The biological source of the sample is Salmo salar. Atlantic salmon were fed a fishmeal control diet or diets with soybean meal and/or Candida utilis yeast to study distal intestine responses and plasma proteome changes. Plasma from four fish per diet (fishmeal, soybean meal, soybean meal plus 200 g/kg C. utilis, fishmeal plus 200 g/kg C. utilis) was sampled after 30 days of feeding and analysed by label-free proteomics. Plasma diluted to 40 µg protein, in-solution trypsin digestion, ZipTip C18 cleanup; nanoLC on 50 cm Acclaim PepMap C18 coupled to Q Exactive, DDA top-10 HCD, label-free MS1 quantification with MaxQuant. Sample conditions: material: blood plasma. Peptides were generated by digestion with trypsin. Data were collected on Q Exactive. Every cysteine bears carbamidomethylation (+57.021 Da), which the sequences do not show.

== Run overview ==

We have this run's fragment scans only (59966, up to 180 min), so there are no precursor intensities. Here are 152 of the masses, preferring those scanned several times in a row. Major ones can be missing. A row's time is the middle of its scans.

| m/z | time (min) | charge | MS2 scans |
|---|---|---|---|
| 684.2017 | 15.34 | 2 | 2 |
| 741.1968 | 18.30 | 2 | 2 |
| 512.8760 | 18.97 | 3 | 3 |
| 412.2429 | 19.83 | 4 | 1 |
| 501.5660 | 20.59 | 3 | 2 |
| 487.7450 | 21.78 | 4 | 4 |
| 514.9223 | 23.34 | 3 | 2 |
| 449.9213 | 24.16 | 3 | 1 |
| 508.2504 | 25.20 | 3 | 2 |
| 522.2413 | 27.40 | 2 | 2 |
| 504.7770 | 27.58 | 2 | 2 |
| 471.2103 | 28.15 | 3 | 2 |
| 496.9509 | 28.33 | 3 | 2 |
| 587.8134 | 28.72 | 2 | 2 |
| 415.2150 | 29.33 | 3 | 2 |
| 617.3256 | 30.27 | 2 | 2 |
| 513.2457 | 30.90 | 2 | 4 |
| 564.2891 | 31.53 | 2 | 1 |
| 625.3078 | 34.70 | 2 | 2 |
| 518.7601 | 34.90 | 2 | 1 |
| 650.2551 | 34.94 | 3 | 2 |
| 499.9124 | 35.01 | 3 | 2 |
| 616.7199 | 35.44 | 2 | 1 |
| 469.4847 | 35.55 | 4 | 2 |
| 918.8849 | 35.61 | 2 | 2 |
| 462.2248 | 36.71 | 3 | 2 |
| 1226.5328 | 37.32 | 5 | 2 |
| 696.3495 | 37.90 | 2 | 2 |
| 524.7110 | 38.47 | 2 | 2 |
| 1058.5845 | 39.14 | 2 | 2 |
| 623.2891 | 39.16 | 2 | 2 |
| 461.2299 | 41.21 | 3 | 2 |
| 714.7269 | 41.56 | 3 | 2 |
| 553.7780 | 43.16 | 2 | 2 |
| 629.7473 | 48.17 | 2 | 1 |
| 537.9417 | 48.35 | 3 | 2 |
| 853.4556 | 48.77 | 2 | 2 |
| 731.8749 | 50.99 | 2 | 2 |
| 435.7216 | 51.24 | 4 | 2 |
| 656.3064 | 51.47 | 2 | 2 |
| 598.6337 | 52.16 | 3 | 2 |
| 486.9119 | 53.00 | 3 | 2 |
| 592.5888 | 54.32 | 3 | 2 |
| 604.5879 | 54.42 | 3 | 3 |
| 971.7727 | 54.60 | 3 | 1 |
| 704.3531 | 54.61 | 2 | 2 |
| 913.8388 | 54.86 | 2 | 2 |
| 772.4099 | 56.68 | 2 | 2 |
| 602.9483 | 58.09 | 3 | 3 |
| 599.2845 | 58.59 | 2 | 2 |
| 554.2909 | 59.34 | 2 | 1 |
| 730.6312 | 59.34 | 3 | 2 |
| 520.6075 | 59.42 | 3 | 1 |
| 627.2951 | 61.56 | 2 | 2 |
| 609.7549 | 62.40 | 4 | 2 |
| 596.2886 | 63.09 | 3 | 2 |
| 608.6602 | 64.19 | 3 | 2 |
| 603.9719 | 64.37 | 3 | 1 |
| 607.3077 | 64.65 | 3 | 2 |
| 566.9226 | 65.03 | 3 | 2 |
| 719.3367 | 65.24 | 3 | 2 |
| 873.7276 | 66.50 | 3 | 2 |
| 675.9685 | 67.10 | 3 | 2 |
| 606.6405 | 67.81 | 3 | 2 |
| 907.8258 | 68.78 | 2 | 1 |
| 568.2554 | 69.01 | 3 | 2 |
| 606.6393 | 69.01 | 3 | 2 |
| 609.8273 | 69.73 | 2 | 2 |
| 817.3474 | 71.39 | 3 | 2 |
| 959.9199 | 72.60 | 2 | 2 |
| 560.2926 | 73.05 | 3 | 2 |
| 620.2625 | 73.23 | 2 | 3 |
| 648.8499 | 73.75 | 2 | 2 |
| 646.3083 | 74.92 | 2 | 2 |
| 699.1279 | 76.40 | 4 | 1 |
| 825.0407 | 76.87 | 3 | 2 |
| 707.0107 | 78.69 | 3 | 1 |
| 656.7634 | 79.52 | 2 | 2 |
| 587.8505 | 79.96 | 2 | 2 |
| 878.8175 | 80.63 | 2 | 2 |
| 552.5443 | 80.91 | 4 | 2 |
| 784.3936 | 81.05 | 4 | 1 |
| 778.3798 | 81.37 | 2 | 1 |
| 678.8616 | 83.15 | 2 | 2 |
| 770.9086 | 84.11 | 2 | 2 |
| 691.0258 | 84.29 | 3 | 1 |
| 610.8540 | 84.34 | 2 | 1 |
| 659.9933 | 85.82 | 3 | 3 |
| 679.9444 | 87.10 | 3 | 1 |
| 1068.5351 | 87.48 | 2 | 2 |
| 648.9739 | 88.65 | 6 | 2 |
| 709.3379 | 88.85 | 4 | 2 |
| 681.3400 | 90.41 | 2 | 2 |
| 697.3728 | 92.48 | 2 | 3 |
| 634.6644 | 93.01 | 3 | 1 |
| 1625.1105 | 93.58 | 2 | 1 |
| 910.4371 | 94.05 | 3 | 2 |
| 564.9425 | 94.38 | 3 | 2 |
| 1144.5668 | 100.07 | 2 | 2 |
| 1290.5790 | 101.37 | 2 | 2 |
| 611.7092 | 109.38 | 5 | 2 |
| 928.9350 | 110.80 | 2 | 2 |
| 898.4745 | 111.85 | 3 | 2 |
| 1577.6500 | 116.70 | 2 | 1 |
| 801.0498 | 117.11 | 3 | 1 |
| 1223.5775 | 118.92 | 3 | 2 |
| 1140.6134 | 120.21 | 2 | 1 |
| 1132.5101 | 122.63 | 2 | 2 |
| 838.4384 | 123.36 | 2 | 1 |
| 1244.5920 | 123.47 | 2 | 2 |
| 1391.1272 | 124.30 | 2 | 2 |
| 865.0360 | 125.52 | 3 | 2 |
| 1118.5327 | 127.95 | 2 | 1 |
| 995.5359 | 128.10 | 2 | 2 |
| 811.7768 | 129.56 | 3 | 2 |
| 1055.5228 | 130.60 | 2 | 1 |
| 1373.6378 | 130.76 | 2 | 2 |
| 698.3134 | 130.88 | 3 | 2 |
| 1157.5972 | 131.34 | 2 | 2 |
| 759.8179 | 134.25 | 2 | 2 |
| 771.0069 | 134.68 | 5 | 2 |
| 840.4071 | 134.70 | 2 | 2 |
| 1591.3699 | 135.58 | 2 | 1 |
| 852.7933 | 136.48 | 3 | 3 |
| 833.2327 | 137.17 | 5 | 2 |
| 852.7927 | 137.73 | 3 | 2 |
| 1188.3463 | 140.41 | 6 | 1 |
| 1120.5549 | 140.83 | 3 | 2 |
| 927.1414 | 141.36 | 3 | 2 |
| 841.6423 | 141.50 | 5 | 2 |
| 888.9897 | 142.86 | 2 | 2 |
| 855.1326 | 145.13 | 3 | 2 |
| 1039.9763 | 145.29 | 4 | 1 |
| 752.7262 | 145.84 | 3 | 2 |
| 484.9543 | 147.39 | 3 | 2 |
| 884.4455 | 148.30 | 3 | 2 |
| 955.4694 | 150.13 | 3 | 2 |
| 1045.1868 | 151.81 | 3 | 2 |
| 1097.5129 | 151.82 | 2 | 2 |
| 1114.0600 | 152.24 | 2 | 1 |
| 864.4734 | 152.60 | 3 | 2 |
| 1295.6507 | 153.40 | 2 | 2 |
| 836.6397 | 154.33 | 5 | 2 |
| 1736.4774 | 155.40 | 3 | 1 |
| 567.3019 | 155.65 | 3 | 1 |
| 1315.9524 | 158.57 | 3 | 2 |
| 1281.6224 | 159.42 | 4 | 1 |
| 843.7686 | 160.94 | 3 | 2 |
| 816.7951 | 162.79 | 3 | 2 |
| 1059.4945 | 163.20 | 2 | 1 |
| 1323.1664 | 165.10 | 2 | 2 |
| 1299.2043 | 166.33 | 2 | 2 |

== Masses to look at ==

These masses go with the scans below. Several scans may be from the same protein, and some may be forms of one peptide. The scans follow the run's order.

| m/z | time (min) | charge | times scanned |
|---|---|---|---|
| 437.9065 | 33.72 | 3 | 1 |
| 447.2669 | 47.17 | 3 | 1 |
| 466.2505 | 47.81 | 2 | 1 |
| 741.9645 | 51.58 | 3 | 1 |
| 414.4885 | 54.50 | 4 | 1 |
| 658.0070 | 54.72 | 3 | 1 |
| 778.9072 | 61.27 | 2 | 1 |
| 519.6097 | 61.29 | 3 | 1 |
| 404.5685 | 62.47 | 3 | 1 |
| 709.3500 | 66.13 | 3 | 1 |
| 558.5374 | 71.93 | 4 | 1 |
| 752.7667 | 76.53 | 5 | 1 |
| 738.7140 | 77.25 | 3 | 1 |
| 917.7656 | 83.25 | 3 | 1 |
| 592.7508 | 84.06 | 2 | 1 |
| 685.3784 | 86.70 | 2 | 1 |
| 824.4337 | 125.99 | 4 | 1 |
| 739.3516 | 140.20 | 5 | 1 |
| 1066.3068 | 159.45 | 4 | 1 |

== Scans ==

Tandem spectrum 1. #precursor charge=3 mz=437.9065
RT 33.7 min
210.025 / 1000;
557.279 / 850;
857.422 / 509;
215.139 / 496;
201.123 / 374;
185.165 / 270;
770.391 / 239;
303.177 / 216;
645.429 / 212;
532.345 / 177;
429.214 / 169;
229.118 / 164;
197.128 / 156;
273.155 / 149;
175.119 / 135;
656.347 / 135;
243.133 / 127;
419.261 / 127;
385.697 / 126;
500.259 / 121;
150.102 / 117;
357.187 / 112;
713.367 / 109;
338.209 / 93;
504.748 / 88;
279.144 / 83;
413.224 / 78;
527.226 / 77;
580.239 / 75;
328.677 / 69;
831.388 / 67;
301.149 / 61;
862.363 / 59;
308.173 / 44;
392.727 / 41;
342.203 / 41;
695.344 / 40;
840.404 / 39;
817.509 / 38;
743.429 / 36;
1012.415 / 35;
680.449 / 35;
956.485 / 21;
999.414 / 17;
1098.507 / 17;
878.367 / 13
Assignment: EILVSGGVGSHTR - almost certain
From: Transforming growth factor-beta-induced protein ig-h3 (tgfbi, A0ABM3ERV6)
Interpreted peaks: 175.119 y1; 215.139 a2; 243.133 b2; 279.144 y5^2; 301.149 internal-VSGG; 328.677 y6^2; 338.209 b3-H2O; 357.187 y7^2; 385.697 y8^2; 413.224 y3; 429.214 y9^2; 500.259 y4; 557.279 y5; 656.347 y6; 713.367 y7; 770.391 y8; 840.404 y9-NH3; 857.422 y9; 956.485 y10

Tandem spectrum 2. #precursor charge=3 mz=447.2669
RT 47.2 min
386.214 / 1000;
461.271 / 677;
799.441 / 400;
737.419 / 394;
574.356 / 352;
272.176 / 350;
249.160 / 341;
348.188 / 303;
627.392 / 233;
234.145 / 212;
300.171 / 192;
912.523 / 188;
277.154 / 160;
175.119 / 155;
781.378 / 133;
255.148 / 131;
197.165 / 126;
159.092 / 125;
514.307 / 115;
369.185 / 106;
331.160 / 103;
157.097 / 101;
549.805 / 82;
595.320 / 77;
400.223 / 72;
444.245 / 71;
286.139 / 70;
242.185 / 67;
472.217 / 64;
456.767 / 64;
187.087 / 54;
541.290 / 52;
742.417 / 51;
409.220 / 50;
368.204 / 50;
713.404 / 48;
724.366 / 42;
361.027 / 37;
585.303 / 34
Assignment: KIWIGDLKPNR - almost certain
From: Beta-2-glycoprotein 1 (LOC106585643, A0A1S3PIP9)
Interpreted peaks: 159.092 imm. W; 175.119 y1; 242.185 b2; 272.176 internal-IW-CO; 286.139 internal-IGD; 300.171 internal-IW; 368.204 y3-H2O; 369.185 y3-NH3; 386.214 y3; 400.223 y7^2; 456.767 y8^2; 472.217 internal-WIGD; 514.307 y4; 541.290 y9-NH3^2; 549.805 y9^2; 627.392 y5; 713.404 b6; 742.417 y6; 799.441 y7; 912.523 y8

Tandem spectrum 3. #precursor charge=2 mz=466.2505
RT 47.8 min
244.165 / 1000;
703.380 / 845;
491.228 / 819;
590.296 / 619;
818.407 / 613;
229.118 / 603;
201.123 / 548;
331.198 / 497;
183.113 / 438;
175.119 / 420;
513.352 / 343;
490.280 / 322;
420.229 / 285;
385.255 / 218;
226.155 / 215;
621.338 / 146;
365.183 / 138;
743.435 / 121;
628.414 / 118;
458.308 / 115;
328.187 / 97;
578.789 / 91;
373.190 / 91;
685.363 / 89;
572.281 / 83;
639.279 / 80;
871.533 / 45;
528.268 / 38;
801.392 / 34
Assignment: LDLVCSPK - almost certain
From: Beta-2-glycoprotein 1 (LOC106585643, A0A1S3PIP9)
Interpreted peaks: 201.123 a2; 226.155 y2-H2O; 229.118 b2; 244.165 y2; 328.187 internal-DLV; 331.198 y3; 373.190 internal-LVC; 491.228 y4; 572.281 y5-H2O; 590.296 y5; 685.363 y6-H2O; 703.380 y6; 818.407 y7

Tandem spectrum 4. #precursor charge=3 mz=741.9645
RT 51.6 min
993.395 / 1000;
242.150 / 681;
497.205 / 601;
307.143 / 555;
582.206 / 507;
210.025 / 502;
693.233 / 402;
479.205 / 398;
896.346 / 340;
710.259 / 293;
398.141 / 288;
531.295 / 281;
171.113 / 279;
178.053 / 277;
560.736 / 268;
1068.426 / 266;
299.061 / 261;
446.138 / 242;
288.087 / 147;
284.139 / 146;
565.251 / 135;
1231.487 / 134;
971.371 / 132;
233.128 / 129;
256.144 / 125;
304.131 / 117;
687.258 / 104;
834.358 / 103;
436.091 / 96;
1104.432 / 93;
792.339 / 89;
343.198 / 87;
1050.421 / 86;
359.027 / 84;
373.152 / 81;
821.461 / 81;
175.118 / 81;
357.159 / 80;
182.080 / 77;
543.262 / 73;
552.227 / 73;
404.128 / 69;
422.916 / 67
Assignment: YPGCLHGTCGQPWQCDCK - highly likely
From: Delta-like protein (LOC106580764, A0A1S3NQZ3)
Interpreted peaks: 233.128 a2; 256.144 internal-PW-CO; 284.139 internal-PW; 307.143 y2; 404.128 internal-QCD; 497.205 y7^2; 552.227 b10^2; 582.206 y4; 687.258 internal-PWQCD; 693.233 y5-NH3; 710.259 y5; 896.346 y6; 993.395 y7; 1104.432 y8-NH3; 1231.487 b11

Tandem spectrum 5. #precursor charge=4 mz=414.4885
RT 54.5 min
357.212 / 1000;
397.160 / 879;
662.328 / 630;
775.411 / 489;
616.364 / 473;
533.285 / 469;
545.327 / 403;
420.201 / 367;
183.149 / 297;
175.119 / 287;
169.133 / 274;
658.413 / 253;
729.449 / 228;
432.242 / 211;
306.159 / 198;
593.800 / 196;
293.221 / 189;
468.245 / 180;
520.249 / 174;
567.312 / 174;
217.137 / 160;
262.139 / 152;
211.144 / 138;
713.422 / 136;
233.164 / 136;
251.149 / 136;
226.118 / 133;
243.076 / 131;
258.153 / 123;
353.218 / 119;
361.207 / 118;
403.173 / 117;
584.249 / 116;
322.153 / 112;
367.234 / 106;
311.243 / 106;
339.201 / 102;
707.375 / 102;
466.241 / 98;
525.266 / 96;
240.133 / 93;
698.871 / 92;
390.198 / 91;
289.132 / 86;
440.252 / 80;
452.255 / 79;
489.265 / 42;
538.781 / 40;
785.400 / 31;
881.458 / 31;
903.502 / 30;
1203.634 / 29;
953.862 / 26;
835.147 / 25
Assignment: LKPLQGDKLELNMR - almost certain
From: Transforming growth factor-beta-induced protein ig-h3 (tgfbi, A0ABM3ERV6)
Interpreted peaks: 175.119 y1; 289.132 y2-NH3; 306.159 y2; 311.243 a3; 339.201 internal-PLQ; 357.212 internal-DKL; 403.173 y3-NH3; 420.201 y3; 452.255 y7^2; 533.285 y4; 593.800 y10-NH3^2; 662.328 y5; 698.871 y12-NH3^2; 707.375 y12^2; 775.411 y6; 903.502 y7

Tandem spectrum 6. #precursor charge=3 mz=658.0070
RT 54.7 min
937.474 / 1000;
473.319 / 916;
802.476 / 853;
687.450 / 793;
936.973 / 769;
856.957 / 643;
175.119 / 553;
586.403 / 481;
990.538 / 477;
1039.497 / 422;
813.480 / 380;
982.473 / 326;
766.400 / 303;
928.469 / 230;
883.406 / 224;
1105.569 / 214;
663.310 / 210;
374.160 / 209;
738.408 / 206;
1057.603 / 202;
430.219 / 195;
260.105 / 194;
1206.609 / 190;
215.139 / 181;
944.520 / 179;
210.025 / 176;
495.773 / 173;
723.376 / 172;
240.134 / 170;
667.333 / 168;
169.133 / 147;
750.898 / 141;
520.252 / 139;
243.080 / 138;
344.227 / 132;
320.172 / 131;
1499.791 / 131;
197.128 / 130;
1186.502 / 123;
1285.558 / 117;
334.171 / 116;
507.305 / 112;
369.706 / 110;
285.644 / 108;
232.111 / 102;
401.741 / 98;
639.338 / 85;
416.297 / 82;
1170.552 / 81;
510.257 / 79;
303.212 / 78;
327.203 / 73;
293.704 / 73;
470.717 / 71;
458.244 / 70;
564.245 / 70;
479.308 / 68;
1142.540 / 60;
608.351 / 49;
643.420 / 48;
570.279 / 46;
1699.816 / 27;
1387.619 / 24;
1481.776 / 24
Assignment: VCGRPPVTDGMDTLGLKR - almost certain
From: Beta-2-glycoprotein 1 (LOC106585643, A0A1S3PIP9)
Interpreted peaks: 169.133 internal-PV-CO; 175.119 y1; 197.128 internal-PV; 215.139 internal-TL; 232.111 a2; 260.105 b2; 285.644 b5^2; 293.704 y5^2; 303.212 y2; 334.171 b6^2; 344.227 y6^2; 374.160 internal-CGR; 401.741 y7^2; 416.297 y3; 473.319 y4; 495.773 y9^2; 510.257 internal-PPVTD; 520.252 b10^2; 570.279 b5; 586.403 y5; 639.338 a6; 667.333 b6; 687.450 y6; 738.408 a7; 766.400 b7; 802.476 y7; 856.957 y16^2; 936.973 y17^2; 937.474 y17^2 iso1; 982.473 b9; 990.538 y9; 1039.497 b10; 1105.569 y10; 1206.609 y11; 1285.558 b12; 1481.776 y14-H2O; 1499.791 y14

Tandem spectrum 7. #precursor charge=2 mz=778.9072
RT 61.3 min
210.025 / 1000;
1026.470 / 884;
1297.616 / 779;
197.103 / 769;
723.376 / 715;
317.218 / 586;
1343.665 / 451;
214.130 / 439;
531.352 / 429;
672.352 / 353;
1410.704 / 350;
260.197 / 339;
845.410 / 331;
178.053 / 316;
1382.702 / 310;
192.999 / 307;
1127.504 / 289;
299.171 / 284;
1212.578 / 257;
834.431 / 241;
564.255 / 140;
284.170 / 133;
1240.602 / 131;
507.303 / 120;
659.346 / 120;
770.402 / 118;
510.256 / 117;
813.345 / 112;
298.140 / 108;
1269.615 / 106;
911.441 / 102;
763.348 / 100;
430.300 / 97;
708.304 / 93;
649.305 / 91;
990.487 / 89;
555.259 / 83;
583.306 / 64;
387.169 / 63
Assignment: GRPPVTDGMDTLGLK - almost certain
From: Beta-2-glycoprotein 1 (LOC106585643, A0A1S3PIP9)
Interpreted peaks: 197.103 b2-NH3; 214.130 b2; 260.197 y2; 317.218 y3; 430.300 y4; 507.303 b5; 510.256 internal-PPVTD; 531.352 y5; 555.259 b11-H2O^2; 564.255 b11^2; 649.305 b13^2; 672.352 y13^2; 723.376 b7; 770.402 p-NH3^2; 834.431 y8; 911.441 b9; 1026.470 b10; 1127.504 b11; 1240.602 b12; 1297.616 b13; 1343.665 y13; 1382.702 a14; 1410.704 b14

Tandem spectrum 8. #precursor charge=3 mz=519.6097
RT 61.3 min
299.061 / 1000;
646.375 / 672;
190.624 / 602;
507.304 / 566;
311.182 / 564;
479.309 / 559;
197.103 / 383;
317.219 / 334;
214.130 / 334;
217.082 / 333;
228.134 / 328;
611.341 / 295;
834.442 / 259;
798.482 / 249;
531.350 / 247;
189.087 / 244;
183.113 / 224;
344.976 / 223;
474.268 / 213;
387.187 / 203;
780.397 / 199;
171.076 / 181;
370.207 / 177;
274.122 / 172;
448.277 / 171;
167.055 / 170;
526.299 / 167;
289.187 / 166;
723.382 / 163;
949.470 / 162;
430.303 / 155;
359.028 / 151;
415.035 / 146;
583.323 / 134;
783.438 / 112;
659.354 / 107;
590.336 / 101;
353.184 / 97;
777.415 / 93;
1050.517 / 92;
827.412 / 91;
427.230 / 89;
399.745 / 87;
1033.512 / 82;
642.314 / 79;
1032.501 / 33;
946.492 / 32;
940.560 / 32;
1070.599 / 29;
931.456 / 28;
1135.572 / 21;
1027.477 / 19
The same neutral mass as scan 7, at another charge and at about the same time. Shared peaks include that scan's b2, b5, b7, y3, y4, y5 and y8.
Assignment: GRPPVTDGMDTLGLK - almost certain
From: Beta-2-glycoprotein 1 (LOC106585643, A0A1S3PIP9)
Interpreted peaks: 197.103 b2-NH3; 214.130 b2; 311.182 b3; 317.219 y3; 353.184 b7-H2O^2; 387.187 internal-DTLG; 430.303 y4; 479.309 a5; 507.304 b5; 531.350 y5; 590.336 b6-H2O; 646.375 y6; 723.382 b7; 777.415 y7; 780.397 b8; 834.442 y8; 931.456 y9-H2O; 949.470 y9; 1032.501 y10-H2O; 1050.517 y10

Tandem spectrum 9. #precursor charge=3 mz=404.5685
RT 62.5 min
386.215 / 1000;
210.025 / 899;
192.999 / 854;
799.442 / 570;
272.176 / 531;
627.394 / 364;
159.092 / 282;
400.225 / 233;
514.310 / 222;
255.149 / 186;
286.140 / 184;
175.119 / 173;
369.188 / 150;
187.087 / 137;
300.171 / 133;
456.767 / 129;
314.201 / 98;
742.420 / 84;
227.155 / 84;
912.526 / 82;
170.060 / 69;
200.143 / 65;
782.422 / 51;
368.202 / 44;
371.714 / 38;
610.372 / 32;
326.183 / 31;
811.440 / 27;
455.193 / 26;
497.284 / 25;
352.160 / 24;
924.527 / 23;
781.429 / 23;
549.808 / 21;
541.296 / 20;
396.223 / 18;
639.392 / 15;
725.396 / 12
Against scan 2, the neutral mass is about 128.10 Da lighter. The peaks in common include that scan's y4, y5, y6, y7, y7^2, y8, y8^2 and y9^2.
Assignment: IWIGDLKPNR - almost certain
From: Beta-2-glycoprotein 1 (LOC106585643, A0A1S3PIP9)
Interpreted peaks: 159.092 imm. W; 175.119 y1; 272.176 a2; 286.140 internal-IGD; 300.171 b2; 314.201 y5^2; 368.202 y3-H2O; 369.188 y3-NH3; 371.714 y6^2; 386.215 y3; 400.225 y7^2; 456.767 y8^2; 497.284 y4-NH3; 514.310 y4; 541.296 y9-NH3^2; 549.808 y9^2; 610.372 y5-NH3; 627.394 y5; 725.396 y6-NH3; 742.420 y6; 781.429 y7-H2O; 782.422 y7-NH3; 799.442 y7; 912.526 y8

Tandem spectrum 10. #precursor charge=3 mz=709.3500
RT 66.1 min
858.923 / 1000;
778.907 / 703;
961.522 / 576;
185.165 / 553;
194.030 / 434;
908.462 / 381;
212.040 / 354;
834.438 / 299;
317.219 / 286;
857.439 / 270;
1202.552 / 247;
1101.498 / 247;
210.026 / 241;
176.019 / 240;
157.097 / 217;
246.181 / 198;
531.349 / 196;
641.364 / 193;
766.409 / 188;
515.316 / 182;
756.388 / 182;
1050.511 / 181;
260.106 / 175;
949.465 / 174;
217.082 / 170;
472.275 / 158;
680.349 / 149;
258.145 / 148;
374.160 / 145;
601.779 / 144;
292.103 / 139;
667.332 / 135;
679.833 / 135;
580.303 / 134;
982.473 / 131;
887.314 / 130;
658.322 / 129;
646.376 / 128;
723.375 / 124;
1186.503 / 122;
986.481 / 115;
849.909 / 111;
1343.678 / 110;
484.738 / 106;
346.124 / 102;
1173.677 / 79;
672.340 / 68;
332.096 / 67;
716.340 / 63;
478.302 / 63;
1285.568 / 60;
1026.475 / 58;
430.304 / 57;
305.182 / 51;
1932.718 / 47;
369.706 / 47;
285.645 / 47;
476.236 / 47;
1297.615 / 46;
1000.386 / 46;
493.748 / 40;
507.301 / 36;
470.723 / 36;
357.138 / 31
Assignment: SKNVCGHPPVTDGMDTLGLK - highly likely
From: a variant or close relative of Beta-2-glycoprotein 1 (LOC106585643, A0A1S3PIP9)
Interpreted peaks: 317.219 y3; 430.304 y4; 531.349 y5; 646.376 y6; 672.340 y13^2; 834.438 y8; 949.465 y9; 1050.511 y10; 1343.678 y13

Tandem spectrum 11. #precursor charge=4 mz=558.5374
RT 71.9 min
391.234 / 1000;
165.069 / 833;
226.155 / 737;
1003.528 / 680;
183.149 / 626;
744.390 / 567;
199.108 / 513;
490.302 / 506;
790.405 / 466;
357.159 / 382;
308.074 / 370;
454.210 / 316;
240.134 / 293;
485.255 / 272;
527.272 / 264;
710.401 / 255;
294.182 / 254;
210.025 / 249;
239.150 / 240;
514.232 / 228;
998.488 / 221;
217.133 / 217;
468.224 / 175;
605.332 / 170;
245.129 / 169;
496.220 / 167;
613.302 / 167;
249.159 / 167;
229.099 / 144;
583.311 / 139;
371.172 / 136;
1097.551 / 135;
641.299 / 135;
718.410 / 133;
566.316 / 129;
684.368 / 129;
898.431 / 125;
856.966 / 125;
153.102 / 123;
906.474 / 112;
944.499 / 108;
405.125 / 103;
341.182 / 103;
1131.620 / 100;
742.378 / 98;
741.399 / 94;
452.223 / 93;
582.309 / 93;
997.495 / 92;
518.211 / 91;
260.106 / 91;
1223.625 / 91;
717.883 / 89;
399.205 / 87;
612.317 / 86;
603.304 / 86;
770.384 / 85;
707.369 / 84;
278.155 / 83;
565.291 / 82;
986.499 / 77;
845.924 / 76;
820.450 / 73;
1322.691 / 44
Assignment: M[Oxidation]CPLPKPMQKPGMIDVPFK with an M+1 precursor - almost certain
From: Beta-2-glycoprotein 1 (LOC106585643, A0A1S3PIP9)
Interpreted peaks: 294.182 y2; 308.074 b2; 357.159 internal-PMQ; 371.172 internal-CPL; 391.234 y3; 399.205 internal-PGMI; 405.125 b3; 454.210 b4-CH4SO; 468.224 internal-CPLP; 485.255 internal-KPMQ; 490.302 y4; 514.232 internal-PGMID; 518.211 b4; 566.316 y10^2; 582.309 internal-PKPMQ; 583.311 internal-PKPMQ iso1; 605.332 y5; 613.302 internal-PGMIDV; 710.401 internal-PKPMQK; 718.410 y6; 744.390 y13^2; 856.966 y15^2; 906.474 y8; 986.499 y9-NH3; 1003.528 y9; 1131.620 y10

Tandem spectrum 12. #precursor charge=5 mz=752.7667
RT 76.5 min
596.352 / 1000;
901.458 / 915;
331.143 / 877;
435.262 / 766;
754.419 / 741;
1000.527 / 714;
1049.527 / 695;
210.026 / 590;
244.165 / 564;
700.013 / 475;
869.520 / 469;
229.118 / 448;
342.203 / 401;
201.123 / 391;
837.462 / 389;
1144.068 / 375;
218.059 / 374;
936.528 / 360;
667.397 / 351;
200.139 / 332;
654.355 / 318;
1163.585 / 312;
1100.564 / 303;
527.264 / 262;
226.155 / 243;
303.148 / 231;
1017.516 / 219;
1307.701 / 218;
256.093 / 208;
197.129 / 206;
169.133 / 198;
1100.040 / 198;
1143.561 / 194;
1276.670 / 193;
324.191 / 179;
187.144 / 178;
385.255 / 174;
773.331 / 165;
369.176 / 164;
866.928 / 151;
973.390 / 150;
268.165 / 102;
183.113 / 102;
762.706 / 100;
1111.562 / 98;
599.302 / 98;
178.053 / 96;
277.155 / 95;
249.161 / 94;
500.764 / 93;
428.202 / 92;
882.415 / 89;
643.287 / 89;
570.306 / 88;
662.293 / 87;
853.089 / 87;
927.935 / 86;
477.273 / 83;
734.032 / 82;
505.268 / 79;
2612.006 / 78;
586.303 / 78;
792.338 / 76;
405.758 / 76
Assignment: CGIPVASQCIDGTLSTPECFKEPGKM[Oxidation]EYTLKPK with an M+2 precursor - about even / CGIPVASQCIDGTLSTPECFKEP[Oxidation]GKMEYTLKPK with an M+2 precursor - less likely
The peaks do not settle the modification site.
From: Beta-2-glycoprotein 1 (LOC106585643, A0A1S3PIP9)
Interpreted peaks, taking the likeliest candidate: 218.059 b2; 226.155 y2-H2O; 244.165 y2; 268.165 internal-GIP; 303.148 a3; 331.143 b3; 527.264 b5; 643.287 internal-PVASQC; 654.355 y11^2; 662.293 internal-PECFK; 700.013 y17^3; 762.706 y19^3; 853.089 y22^3; 1017.516 y17-CH4SO^2; 1049.527 y17^2; 1100.040 y18^2; 1111.562 y19-CH4SO^2; 1143.561 y19^2; 1144.068 y19^2 iso1; 1307.701 y11

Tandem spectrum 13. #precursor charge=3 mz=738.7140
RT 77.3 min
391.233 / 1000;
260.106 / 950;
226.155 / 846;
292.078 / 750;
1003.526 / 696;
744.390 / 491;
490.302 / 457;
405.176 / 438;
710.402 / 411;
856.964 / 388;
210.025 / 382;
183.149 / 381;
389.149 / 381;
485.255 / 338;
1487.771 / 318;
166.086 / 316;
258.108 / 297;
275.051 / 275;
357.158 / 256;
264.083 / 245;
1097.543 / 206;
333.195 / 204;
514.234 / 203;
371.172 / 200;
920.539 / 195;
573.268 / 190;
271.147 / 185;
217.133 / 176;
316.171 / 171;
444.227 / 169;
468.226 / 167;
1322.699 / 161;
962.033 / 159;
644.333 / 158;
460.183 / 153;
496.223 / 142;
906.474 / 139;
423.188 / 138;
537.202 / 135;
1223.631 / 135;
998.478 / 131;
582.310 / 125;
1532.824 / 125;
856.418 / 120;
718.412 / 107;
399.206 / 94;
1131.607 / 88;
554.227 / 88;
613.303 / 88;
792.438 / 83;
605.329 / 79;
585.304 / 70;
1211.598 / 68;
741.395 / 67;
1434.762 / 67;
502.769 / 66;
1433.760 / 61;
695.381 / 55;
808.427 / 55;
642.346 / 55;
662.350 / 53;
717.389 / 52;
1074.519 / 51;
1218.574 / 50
Assignment: MCPLPKPMQKPGMIDVPFK - almost certain
From: Beta-2-glycoprotein 1 (LOC106585643, A0A1S3PIP9)
Interpreted peaks: 264.083 a2; 292.078 b2; 357.158 internal-PMQ; 371.172 internal-CPL; 391.233 y3; 399.206 internal-PGMI; 468.226 internal-CPLP; 485.255 internal-KPMQ; 490.302 y4; 514.234 internal-PGMID; 582.310 internal-PKPMQ; 605.329 y5; 613.303 internal-PGMIDV; 710.402 internal-PKPMQK; 718.412 y6; 744.390 y13^2; 856.964 y15^2; 906.474 y8; 962.033 y17^2; 1003.526 y9; 1211.598 b10; 1487.771 y13

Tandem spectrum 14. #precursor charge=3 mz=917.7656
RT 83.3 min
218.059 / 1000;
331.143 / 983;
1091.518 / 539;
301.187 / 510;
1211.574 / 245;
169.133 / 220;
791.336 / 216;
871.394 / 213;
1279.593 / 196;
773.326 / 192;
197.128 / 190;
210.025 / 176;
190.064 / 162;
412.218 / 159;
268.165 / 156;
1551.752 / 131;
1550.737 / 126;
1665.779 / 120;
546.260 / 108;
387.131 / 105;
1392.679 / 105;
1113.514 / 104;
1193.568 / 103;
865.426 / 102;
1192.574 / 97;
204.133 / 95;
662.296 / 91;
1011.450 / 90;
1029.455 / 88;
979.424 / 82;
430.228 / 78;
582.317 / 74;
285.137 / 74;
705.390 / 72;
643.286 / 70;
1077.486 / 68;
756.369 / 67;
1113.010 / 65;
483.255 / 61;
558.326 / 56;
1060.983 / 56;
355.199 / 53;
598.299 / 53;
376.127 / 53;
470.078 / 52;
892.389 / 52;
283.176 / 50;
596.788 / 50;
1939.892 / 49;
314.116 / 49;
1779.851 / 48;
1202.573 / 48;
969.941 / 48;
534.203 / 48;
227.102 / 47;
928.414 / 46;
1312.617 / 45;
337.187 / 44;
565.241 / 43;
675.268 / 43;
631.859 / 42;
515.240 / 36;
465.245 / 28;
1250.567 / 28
Assignment: CGIPVASQCIDGTLSTPECFKEPGK - almost certain
From: Beta-2-glycoprotein 1 (LOC106585643, A0A1S3PIP9)
Interpreted peaks: 169.133 internal-PV-CO; 190.064 a2; 197.128 internal-PV; 204.133 y2; 218.059 b2; 227.102 internal-PE; 268.165 internal-GIP; 283.176 y3-H2O; 301.187 y3; 331.143 b3; 337.187 internal-KEP-H2O; 355.199 internal-KEP; 376.127 internal-SQC; 387.131 internal-PEC; 412.218 y4-H2O; 430.228 y4; 483.255 internal-PVASQ; 534.203 internal-PECF; 546.260 y9^2; 558.326 y5; 565.241 internal-ECFK; 596.788 y10^2; 598.299 b6; 643.286 internal-PVASQC; 662.296 internal-PECFK; 705.390 y6; 791.336 internal-PECFKE; 865.426 y7; 969.941 y17^2; 1077.486 y19^2; 1091.518 y9; 1113.010 y20^2; 1113.514 y20^2 iso1; 1192.574 y10; 1193.568 y10 iso1; 1202.573 y22-NH3^2; 1279.593 y11; 1392.679 y12; 1550.737 y14; 1551.752 y14 iso1; 1665.779 y15

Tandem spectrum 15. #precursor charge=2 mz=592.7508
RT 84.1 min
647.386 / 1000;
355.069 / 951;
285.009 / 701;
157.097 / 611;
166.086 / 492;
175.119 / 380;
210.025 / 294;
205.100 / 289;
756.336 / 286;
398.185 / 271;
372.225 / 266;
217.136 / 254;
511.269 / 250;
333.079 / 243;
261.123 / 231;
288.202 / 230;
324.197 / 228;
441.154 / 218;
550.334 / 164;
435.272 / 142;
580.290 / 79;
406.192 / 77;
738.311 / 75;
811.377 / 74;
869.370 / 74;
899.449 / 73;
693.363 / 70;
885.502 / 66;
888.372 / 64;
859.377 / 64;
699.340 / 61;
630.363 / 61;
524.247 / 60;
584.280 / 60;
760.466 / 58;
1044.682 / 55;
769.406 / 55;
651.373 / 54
Assignment: unknown

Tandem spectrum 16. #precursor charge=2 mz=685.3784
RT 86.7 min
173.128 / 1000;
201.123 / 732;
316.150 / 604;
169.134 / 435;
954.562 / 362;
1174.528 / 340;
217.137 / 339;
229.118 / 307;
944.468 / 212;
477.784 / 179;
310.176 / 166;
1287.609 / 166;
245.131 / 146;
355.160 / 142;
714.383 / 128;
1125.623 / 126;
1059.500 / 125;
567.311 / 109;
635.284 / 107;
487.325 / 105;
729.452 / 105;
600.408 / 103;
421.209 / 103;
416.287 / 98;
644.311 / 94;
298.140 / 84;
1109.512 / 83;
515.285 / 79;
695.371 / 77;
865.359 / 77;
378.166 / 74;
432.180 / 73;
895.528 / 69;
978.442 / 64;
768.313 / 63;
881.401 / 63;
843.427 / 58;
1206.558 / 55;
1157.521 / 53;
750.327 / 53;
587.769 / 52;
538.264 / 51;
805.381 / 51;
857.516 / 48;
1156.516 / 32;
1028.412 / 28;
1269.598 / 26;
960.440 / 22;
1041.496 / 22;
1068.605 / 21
Assignment: LMGNPQELAGVLK - almost certain
From: Transforming growth factor-beta-induced protein ig-h3 (tgfbi, A0ABM3ERV6)
Interpreted peaks: 217.137 a2; 245.131 b2; 355.160 internal-PQE; 416.287 y4; 477.784 y9^2; 487.325 y5; 600.408 y6; 729.452 y7; 857.516 y8; 954.562 y9; 1068.605 y10; 1125.623 y11

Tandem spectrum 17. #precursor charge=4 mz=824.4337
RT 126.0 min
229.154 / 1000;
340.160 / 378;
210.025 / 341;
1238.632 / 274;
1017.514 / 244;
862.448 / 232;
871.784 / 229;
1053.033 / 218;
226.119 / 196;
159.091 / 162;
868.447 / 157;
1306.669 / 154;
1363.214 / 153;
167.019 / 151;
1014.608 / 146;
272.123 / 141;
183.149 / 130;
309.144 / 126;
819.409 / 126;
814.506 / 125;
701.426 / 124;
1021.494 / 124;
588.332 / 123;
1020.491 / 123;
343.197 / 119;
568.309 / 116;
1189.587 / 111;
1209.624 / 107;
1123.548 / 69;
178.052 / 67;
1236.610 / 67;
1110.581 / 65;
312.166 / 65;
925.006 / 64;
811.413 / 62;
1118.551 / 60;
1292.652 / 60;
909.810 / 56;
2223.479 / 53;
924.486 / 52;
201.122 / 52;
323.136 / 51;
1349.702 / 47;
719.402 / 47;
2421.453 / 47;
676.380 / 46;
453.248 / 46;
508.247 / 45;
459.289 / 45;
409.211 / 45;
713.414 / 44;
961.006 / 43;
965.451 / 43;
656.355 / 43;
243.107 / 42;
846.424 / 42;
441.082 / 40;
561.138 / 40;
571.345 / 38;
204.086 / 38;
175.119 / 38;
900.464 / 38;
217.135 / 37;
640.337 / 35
Assignment: no peptide assigned

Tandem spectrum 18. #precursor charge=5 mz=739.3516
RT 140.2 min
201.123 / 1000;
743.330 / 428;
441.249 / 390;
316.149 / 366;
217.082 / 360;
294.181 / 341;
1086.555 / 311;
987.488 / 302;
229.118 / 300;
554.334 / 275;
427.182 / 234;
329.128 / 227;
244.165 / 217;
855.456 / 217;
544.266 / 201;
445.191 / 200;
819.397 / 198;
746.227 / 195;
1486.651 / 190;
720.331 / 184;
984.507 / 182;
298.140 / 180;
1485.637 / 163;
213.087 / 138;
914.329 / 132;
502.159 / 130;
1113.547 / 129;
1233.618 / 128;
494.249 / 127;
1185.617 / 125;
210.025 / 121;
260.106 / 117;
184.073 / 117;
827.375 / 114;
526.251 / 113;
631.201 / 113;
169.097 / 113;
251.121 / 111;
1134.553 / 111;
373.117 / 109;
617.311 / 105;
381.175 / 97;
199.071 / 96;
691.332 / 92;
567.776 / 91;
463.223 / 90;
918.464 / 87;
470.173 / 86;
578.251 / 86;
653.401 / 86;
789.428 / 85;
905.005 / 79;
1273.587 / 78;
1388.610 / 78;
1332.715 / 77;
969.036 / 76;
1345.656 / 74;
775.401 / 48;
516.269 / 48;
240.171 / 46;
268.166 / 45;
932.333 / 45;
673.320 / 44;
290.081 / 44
Assignment: unassigned

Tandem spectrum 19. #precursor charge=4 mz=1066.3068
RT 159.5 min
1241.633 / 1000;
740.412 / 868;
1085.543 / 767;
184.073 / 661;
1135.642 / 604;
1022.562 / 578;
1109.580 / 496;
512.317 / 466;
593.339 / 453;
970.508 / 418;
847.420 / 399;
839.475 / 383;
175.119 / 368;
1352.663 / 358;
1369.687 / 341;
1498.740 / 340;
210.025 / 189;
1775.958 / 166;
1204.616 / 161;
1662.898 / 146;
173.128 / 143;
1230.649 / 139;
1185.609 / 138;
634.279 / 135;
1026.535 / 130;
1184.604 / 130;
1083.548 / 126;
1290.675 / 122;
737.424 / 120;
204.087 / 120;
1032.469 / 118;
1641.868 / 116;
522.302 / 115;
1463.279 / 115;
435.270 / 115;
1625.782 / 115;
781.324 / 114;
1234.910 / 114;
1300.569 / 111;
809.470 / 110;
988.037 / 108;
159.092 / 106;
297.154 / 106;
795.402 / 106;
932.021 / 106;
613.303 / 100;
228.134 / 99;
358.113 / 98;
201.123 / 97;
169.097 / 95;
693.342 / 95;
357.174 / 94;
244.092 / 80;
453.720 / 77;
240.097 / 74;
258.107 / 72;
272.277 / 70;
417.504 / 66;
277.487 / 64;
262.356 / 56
Assignment: unknown

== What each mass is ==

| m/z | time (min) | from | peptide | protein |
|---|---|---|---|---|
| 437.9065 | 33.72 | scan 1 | EILVSGGVGSHTR | tgfbi |
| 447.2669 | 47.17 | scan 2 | KIWIGDLKPNR | Beta-2-glycoprotein 1 (A0A1S3PIP9) |
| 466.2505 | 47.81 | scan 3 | LDLVCSPK | Beta-2-glycoprotein 1 (A0A1S3PIP9) |
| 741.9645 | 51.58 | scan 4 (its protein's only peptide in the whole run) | YPGCLHGTCGQPWQCDCK | Delta-like protein (A0A1S3NQZ3) (rests on one peptide) |
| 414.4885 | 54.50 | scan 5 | LKPLQGDKLELNMR | tgfbi |
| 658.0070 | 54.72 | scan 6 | VCGRPPVTDGMDTLGLKR | Beta-2-glycoprotein 1 (A0A1S3PIP9) |
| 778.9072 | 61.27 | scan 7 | GRPPVTDGMDTLGLK | Beta-2-glycoprotein 1 (A0A1S3PIP9) |
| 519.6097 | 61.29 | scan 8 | GRPPVTDGMDTLGLK | Beta-2-glycoprotein 1 (A0A1S3PIP9) |
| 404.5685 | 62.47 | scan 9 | IWIGDLKPNR | Beta-2-glycoprotein 1 (A0A1S3PIP9) |
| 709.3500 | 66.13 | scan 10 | SKNVCGHPPVTDGMDTLGLK | a variant or close relative of Beta-2-glycoprotein 1 (A0A1S3PIP9) |
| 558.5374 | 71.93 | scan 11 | M[Oxidation]CPLPKPMQKPGMIDVPFK with an M+1 precursor | Beta-2-glycoprotein 1 (A0A1S3PIP9) |
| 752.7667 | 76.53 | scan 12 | CGIPVASQCIDGTLSTPECFKEPGKM[Oxidation]EYTLKPK with an M+2 precursor (site uncertain) | Beta-2-glycoprotein 1 (A0A1S3PIP9) |
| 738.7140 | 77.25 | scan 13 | MCPLPKPMQKPGMIDVPFK | Beta-2-glycoprotein 1 (A0A1S3PIP9) |
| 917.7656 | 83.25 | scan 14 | CGIPVASQCIDGTLSTPECFKEPGK | Beta-2-glycoprotein 1 (A0A1S3PIP9) |
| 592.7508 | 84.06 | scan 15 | not assigned | - |
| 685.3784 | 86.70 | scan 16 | LMGNPQELAGVLK | tgfbi |
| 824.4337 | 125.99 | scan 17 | not assigned | - |
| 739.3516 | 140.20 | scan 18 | not assigned | - |
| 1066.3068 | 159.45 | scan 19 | not assigned | - |

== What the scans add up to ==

- Scans 1, 5 and 16: 3 peptides of Transforming growth factor-beta-induced protein ig-h3 (tgfbi, A0ABM3ERV6). These scans cover residues 550-562 and 568-594 of its 676 residues.
- Scans 2, 3, 6, 7, 8, 9, 10, 11, 12, 13 and 14: 9 peptides of Beta-2-glycoprotein 1 (LOC106585643, A0A1S3PIP9) or of its close relatives.